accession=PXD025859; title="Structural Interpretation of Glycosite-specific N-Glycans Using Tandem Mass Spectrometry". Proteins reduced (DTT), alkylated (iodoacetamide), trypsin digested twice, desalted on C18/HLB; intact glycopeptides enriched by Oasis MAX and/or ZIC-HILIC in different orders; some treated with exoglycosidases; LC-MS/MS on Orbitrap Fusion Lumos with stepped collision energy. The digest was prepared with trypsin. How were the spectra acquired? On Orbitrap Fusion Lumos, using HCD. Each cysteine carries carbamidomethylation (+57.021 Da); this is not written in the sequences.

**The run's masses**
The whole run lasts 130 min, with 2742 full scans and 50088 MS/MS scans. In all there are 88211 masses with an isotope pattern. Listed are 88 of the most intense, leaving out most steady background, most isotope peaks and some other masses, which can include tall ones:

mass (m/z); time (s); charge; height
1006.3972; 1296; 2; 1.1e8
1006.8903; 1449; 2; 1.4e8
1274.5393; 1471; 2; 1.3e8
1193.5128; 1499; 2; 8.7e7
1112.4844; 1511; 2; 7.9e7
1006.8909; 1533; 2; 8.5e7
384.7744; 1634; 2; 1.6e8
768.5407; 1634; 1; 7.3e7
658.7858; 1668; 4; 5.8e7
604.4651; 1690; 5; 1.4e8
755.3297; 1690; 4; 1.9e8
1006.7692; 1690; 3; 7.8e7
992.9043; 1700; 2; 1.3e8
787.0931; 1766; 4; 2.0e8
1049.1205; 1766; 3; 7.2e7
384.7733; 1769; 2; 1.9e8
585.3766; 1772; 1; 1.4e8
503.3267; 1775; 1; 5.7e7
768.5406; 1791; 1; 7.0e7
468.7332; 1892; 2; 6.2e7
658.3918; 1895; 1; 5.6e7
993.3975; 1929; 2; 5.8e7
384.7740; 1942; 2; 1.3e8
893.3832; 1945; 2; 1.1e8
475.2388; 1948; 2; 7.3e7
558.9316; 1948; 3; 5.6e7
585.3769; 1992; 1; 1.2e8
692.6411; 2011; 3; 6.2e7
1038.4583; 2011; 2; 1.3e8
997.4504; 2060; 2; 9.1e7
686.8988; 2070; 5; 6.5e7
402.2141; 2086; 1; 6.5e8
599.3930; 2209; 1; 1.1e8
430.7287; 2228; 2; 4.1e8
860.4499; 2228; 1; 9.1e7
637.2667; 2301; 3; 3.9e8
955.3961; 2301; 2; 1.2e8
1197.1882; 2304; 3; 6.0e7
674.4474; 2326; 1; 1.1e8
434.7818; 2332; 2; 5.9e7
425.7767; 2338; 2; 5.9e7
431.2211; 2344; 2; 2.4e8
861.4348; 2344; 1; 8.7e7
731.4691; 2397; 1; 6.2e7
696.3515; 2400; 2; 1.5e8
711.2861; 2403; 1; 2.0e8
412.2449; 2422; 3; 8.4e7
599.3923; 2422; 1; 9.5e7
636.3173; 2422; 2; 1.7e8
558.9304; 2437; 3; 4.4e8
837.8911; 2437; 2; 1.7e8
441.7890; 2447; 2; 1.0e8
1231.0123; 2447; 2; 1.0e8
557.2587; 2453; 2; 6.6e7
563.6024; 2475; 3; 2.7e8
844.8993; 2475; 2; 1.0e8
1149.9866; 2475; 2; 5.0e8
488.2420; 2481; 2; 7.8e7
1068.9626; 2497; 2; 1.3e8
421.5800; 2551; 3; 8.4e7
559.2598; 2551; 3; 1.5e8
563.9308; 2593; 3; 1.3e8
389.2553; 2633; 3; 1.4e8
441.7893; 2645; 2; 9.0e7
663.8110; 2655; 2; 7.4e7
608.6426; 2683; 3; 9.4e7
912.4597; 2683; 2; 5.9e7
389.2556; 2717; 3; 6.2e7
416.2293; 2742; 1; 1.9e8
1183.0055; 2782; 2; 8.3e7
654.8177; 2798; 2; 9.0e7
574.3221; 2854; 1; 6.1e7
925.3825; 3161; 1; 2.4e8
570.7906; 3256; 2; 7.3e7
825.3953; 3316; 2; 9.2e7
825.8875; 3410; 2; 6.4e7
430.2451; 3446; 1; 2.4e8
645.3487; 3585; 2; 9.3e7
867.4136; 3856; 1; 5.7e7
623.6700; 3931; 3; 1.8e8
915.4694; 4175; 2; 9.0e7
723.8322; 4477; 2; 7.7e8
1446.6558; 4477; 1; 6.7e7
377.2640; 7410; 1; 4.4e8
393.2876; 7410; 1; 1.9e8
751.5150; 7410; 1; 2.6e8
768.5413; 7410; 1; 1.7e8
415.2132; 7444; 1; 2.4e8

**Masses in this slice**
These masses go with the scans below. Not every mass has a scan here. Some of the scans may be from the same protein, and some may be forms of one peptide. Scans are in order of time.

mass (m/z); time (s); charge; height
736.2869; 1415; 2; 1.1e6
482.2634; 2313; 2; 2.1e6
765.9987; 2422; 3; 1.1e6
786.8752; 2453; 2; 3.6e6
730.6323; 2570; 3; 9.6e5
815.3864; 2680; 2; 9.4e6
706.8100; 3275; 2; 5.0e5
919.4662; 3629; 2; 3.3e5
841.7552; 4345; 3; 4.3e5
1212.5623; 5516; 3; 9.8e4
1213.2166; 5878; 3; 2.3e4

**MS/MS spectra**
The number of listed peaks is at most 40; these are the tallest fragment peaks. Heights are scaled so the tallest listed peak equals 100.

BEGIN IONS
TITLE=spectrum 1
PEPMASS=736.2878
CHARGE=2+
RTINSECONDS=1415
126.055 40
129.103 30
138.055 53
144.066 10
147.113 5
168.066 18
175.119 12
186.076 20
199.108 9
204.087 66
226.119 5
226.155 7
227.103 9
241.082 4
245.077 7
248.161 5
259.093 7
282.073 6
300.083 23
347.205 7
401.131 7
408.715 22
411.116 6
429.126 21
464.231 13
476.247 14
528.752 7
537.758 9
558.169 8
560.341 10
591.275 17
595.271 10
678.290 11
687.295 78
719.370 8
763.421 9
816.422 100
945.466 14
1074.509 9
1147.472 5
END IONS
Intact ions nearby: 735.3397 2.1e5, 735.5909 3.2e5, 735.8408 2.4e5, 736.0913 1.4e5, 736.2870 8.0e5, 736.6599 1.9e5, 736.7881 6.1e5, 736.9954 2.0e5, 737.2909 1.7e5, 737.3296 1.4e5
Match: S[Phospho]DDEEPKDETAR
Conf.: 99%
From: Membrane-associated progesterone receptor component 1 (Pgrmc1, O55022)
Peak assignments: 175.119 y1+, 199.108 int EP-CO, 226.155 int PK, 227.103 int EP, 241.082 int EE-H2O, 245.077 int DE, 259.093 int EE, 300.083 b3-H3PO4+, 347.205 y3+, 408.715 y7++, 429.126 b4-H3PO4+, 464.231 y8-H2O++, 476.247 y4+, 528.752 y9-H2O++, 537.758 y9++, 558.169 b5-H3PO4+, 591.275 y5+, 595.271 y10++, 687.295 parent-H3PO4++, 719.370 y6+, 816.422 y7+, 945.466 y8+, 1074.509 y9+

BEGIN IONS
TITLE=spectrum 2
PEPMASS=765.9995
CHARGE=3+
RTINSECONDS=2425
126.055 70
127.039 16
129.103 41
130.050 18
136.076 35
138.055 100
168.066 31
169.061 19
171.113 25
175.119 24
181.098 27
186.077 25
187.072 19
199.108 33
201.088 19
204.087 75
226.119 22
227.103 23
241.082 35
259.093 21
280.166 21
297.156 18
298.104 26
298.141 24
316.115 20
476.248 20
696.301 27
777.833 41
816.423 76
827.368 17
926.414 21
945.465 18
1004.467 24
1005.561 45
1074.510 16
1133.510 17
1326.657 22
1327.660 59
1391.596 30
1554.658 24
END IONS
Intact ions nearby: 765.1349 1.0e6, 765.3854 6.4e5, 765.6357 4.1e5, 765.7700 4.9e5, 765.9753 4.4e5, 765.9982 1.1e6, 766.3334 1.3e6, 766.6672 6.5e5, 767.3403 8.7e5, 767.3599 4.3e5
Against scan 1, the neutral mass is about 824.42 Da heavier. Shared peaks include that scan's y1+, y4+, y7+, y8+ and y9+.
Match: EGEEPTVYSDDEEPKDETAR
Conf.: 99%
From: Membrane-associated progesterone receptor component 1 (Pgrmc1, O55022)
Peak assignments: 136.076 imm. Y, 169.061 b2-H2O+, 175.119 y1+, 187.072 b2+, 298.104 b3-H2O+, 316.115 b3+, 476.248 y4+, 696.301 y12++, 777.833 y13++, 816.423 y7+, 827.368 y14++, 926.414 y16++, 945.465 y8+, 1074.510 y9+, 1391.596 y12+, 1554.658 y13+

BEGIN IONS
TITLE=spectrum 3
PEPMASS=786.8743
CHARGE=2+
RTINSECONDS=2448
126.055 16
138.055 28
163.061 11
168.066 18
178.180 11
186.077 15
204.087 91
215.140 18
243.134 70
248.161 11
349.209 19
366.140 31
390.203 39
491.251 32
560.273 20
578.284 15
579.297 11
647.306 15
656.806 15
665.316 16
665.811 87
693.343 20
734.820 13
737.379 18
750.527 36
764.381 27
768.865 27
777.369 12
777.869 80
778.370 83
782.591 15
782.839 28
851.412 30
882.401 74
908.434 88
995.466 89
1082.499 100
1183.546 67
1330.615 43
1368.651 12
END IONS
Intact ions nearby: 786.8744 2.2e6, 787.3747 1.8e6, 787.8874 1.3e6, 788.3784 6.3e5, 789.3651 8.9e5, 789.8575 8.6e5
Match: LEFTSSGSANTETTK
Conf.: 99%
From: Non-selective voltage-gated ion channel VDAC1 (Vdac1, Q60932)
Peak assignments: 215.140 a2+, 243.134 b2+, 248.161 y2+, 349.209 y3+, 390.203 b3+, 491.251 b4+, 560.273 b5-H2O+, 578.284 b5+, 579.297 y5+, 647.306 b6-H2O+, 656.806 y13-H2O++, 665.316 b6+, 665.811 y13++, 693.343 y6+, 764.381 y7+, 777.869 parent-H2O++, 778.370 parent-H2O++ M+1, 851.412 y8+, 908.434 y9+, 995.466 y10+, 1082.499 y11+, 1183.546 y12+, 1330.615 y13+

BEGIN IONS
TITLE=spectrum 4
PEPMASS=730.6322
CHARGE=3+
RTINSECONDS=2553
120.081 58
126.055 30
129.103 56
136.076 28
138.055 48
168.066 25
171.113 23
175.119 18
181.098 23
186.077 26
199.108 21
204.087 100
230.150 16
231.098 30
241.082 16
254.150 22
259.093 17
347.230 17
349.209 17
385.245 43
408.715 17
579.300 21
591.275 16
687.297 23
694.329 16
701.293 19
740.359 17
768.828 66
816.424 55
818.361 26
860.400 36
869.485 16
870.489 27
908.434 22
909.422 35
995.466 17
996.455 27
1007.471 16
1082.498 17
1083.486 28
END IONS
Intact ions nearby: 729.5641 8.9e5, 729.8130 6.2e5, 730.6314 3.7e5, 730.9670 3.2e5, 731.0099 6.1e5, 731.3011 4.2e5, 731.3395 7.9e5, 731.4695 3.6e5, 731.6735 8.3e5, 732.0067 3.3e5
Relative to scan 1, this peptide measures about 718.31 Da heavier. The peaks in common include that scan's y1+, y5+, y7+ and y7++.
Match: EEPTVYS[Phospho]DDEEPKDETAR
Conf.: 75%
Not ruled out: anything else (confidence 25%)
From: Membrane-associated progesterone receptor component 1 (Pgrmc1, O55022), if the peptide is right
Peak assignments: 136.076 imm. Y, 175.119 y1+, 231.098 a2+, 241.082 b2-H2O+, 259.093 b2+, 408.715 y7++, 591.275 y5+, 687.297 y12-H3PO4++, 768.828 y13-H3PO4++, 816.424 y7+, 818.361 y14-H3PO4++

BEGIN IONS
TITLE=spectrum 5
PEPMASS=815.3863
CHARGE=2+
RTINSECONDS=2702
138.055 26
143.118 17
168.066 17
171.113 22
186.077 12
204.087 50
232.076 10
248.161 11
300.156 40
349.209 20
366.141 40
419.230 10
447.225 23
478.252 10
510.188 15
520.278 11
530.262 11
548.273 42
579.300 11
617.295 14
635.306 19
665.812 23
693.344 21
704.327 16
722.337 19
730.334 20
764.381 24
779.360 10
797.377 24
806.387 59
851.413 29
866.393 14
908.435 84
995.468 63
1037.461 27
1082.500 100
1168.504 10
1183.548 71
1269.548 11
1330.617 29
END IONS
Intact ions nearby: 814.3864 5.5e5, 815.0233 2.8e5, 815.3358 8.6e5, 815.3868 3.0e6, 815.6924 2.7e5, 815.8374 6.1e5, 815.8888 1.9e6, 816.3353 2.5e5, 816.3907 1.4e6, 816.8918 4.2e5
Against scan 3, this peptide measures about 57.02 Da heavier. The peaks in common include scan 3's y7+, y8+, y9+, y10+, y11+, y12+, y13+ and y13++. Shifted by that mass: scan 3's b2+ to 300.156 (b3+ here), b3+ to 447.225 (b4+ here), b4+ to 548.273 (b5+ here), b5+ to 635.306 (b6+ here), b6+ to 722.337 (b7+ here).
Match: GLEFTSSGSANTETTK
Conf.: 99%
From: Non-selective voltage-gated ion channel VDAC1 (Vdac1, Q60932)
Peak assignments: 143.118 a2+, 171.113 b2+, 248.161 y2+, 300.156 b3+, 349.209 y3+, 419.230 a4+, 447.225 b4+, 478.252 y4+, 520.278 a5+, 530.262 b5-H2O+, 548.273 b5+, 579.300 y5+, 617.295 b6-H2O+, 635.306 b6+, 665.812 y13++, 693.344 y6+, 704.327 b7-H2O+, 722.337 b7+, 730.334 y14++, 764.381 y7+, 779.360 b8+, 806.387 parent-H2O++, 851.413 y8+, 866.393 b9+, 908.435 y9+, 995.468 y10+, 1082.500 y11+, 1183.548 y12+, 1330.617 y13+

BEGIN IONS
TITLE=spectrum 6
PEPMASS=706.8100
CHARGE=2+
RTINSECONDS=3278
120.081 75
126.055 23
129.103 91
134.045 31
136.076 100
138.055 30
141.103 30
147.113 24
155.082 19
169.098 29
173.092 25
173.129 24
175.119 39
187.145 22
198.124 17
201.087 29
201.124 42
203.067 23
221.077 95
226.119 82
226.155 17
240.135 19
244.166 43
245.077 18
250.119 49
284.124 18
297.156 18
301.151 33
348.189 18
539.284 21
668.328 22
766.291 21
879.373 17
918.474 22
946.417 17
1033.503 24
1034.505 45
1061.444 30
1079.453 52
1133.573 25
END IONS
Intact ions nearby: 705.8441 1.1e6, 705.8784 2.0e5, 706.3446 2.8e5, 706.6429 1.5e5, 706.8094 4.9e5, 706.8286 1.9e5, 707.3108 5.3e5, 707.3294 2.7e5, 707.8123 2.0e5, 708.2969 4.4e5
Match: EALKDEYDDLSD
Conf.: 90%
From: Membrane-associated progesterone receptor component 1 (Pgrmc1, O55022)
Peak assignments: 134.045 y1+, 136.076 imm. Y, 173.092 a2+, 201.087 b2+, 203.067 y2-H2O+, 221.077 y2+, 539.284 b5-H2O+, 668.328 b6-H2O+, 946.417 b8-H2O+, 1061.444 b9-H2O+, 1079.453 b9+

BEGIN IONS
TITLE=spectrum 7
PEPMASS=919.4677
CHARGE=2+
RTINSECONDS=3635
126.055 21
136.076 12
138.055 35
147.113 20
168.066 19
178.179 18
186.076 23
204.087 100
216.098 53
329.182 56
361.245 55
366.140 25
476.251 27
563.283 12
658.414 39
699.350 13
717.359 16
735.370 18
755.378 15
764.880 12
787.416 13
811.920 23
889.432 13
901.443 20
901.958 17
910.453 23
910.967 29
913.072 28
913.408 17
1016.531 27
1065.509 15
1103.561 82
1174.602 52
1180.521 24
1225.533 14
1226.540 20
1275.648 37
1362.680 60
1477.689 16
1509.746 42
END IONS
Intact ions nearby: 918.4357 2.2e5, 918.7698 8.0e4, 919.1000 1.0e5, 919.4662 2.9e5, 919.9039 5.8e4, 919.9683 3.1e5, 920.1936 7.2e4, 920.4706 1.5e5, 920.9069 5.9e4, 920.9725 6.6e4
Match: SQIFSTASDNQ[Deamidated]PTVTIK
Conf.: 65%
Not ruled out: SQIFSTASDN[Deamidated]QPTVTIK (confidence 30%)
From: Endoplasmic reticulum chaperone BiP (Hspa5, P20029)
Peak assignments for the first candidate: 147.113 y1+, 216.098 b2+, 329.182 b3+, 361.245 y3+, 476.251 b4+, 563.283 b5+, 658.414 y6+, 717.359 b7-H2O+, 735.370 b7+, 755.378 y14++, 811.920 y15++, 910.453 parent-H2O++, 1016.531 y9+, 1103.561 y10+, 1174.602 y11+, 1180.521 b11+, 1275.648 y12+, 1362.680 y13+, 1477.689 b14+, 1509.746 y14+

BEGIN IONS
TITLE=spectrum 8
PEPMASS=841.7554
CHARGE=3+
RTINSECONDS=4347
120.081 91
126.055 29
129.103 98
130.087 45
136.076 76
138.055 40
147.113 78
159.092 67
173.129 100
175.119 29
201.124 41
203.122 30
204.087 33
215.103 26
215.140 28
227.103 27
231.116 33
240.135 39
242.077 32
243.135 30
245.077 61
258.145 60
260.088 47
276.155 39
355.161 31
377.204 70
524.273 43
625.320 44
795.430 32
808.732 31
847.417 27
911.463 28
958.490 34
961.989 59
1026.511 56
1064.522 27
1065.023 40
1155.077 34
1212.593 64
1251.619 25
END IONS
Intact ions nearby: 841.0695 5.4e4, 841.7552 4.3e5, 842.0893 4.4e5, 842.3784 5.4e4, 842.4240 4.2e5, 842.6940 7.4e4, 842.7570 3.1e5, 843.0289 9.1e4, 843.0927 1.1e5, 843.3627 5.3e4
Match: VN[Deamidated]GSLETKYRWTEYGLTFTEK
Conf.: 99%
From: Non-selective voltage-gated ion channel VDAC1 (Vdac1, Q60932)
Peak assignments: 120.081 imm. F, 129.103 y1-H2O+, 130.087 y1-NH3+, 136.076 imm. Y, 147.113 y1+, 159.092 imm. W, 173.129 int SL-CO, 201.124 int SL, 215.103 b2+, 215.140 int LT, 242.077 int N[Deamidated]GS-H2O, 243.135 int LE, 258.145 y2-H2O+, 260.088 int N[Deamidated]GS, 276.155 y2+, 377.204 y3+, 524.273 y4+, 625.320 y5+, 795.430 y7+, 808.732 y20+++, 847.417 y13++, 911.463 y14++, 958.490 y8+, 961.989 y15++, 1026.511 y16++, 1065.023 b18-H2O++, 1155.077 y19++, 1212.593 y20++

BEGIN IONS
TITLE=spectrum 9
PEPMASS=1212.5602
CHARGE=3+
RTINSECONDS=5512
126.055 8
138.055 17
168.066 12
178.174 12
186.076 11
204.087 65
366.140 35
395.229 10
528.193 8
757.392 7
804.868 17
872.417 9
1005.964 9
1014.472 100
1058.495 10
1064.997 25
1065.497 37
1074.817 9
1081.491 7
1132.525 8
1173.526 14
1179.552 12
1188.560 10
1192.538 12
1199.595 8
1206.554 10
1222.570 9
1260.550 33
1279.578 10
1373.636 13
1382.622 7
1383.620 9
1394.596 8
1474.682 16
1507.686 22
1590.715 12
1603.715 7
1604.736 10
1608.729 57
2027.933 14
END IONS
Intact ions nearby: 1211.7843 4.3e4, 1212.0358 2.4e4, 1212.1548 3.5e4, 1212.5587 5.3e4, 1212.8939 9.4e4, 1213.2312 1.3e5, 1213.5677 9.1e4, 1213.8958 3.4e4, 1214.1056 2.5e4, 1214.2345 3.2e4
Match: EALKDEYDDLSDLTPAQQETLSDWDSQFTFK
Conf.: 90%
From: Membrane-associated progesterone receptor component 1 (Pgrmc1, O55022)
Peak assignments: 395.229 y3+, 757.392 y6+, 804.868 b14++, 872.417 y7+, 1005.964 y17-NH3++, 1014.472 y17++, 1058.495 y8+, 1064.997 y18++, 1065.497 y18++ M+1, 1081.491 b19++, 1173.526 y9+, 1179.552 b21-H2O++, 1188.560 b21++, 1192.538 b10+, 1206.554 parent-H2O+++, 1222.570 y21++, 1260.550 y10+, 1279.578 b11+, 1373.636 y11+, 1382.622 b24++, 1394.596 b12+, 1474.682 y12+, 1507.686 b13+, 1590.715 b14-H2O+, 1603.715 y13+, 1608.729 b14+, 2027.933 y17+

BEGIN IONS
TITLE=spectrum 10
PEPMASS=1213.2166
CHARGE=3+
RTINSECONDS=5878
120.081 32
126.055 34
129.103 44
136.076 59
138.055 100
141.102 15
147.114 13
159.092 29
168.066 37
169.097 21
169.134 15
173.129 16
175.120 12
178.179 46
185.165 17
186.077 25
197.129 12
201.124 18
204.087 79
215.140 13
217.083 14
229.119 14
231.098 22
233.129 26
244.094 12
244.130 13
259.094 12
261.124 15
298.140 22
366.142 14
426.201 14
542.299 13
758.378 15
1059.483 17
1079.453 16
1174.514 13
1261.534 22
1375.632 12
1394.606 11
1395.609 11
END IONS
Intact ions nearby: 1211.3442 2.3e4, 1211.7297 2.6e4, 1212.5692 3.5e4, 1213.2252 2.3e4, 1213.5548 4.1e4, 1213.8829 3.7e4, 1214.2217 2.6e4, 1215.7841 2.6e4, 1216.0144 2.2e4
Match: EALKDEYDDLSDLTPAQQ[Deamidated]ETLSDWDSQ[Deamidated]FTFK
Conf.: 35%
Not ruled out: EALKDEYDDLSDLTPAQ[Deamidated]QETLSDWDSQ[Deamidated]FTFK (confidence 30%); EALKDEYDDLSDLTPAQQETLSDWDSQ[Deamidated]FTFK at M+1 (confidence 15%); anything else (confidence 20%)
From: Membrane-associated progesterone receptor component 1 (Pgrmc1, O55022)
Peak assignments for the first candidate: 120.081 imm. F, 129.103 y1-H2O+, 136.076 imm. Y, 147.114 y1+, 159.092 imm. W, 426.201 int PAQQ[Deamidated], 542.299 y4+, 758.378 y6+, 1059.483 y8+, 1079.453 b9+, 1174.514 y9+, 1261.534 y10+, 1394.606 b12+, 1395.609 b12+ M+1

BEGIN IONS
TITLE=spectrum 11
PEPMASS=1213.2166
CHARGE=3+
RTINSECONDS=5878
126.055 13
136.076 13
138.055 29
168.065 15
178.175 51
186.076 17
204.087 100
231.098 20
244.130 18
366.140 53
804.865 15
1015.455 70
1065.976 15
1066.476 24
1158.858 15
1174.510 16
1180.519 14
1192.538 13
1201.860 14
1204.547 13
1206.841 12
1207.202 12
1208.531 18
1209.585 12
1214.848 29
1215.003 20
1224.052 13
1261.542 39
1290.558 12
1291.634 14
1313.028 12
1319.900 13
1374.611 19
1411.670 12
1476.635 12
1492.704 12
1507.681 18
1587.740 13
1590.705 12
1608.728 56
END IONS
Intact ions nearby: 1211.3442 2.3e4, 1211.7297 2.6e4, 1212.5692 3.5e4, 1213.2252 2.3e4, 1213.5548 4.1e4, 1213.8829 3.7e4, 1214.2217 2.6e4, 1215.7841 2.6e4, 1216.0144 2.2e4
Match: EALKDEYDDLSDLTPAQQ[Deamidated]ETLSDWDSQ[Deamidated]FTFK
Conf.: 30%
Not ruled out: EALKDEYDDLSDLTPAQ[Deamidated]QETLSDWDSQ[Deamidated]FTFK (confidence 25%); anything else (confidence 45%)
From: Membrane-associated progesterone receptor component 1 (Pgrmc1, O55022), if the peptide is right
Peak assignments for the first candidate: 136.076 imm. Y, 804.865 b14++, 1015.455 y17++, 1065.976 y18++, 1066.476 y18++ M+1, 1174.510 y9+, 1180.519 b21-NH3++, 1192.538 b10+, 1207.202 parent-H2O+++, 1224.052 b22-NH3++, 1261.542 y10+, 1374.611 y11+, 1476.635 y25++, 1507.681 b13+, 1590.705 b14-H2O+, 1608.728 b14+

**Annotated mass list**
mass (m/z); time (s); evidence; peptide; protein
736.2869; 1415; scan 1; S[Phospho]DDEEPKDETAR; Pgrmc1
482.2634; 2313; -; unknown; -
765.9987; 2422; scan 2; EGEEPTVYSDDEEPKDETAR; Pgrmc1
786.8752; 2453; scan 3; LEFTSSGSANTETTK; Vdac1
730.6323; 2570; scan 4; EEPTVYS[Phospho]DDEEPKDETAR (uncertain); Pgrmc1, if the peptide is right
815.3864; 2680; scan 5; GLEFTSSGSANTETTK; Vdac1
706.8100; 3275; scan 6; EALKDEYDDLSD; Pgrmc1
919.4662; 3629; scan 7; SQIFSTASDNQ[Deamidated]PTVTIK (site uncertain); Hspa5
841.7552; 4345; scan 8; VN[Deamidated]GSLETKYRWTEYGLTFTEK; Vdac1
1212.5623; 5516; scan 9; EALKDEYDDLSDLTPAQQETLSDWDSQFTFK; Pgrmc1
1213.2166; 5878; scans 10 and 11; EALKDEYDDLSDLTPAQQ[Deamidated]ETLSDWDSQ[Deamidated]FTFK (modification uncertain); Pgrmc1

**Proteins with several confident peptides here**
- Scans 1, 2, 6, 9 and 10: 4 peptides of Membrane-associated progesterone receptor component 1 (Pgrmc1, O55022). These scans cover residues 133-163 and 173-192 of its 195 residues. Scans 4 and 11 may belong here too.
- Scans 3, 5 and 8: 3 peptides of Non-selective voltage-gated ion channel VDAC1 (Vdac1, Q60932). These scans cover residues 51-87 of its 296 residues.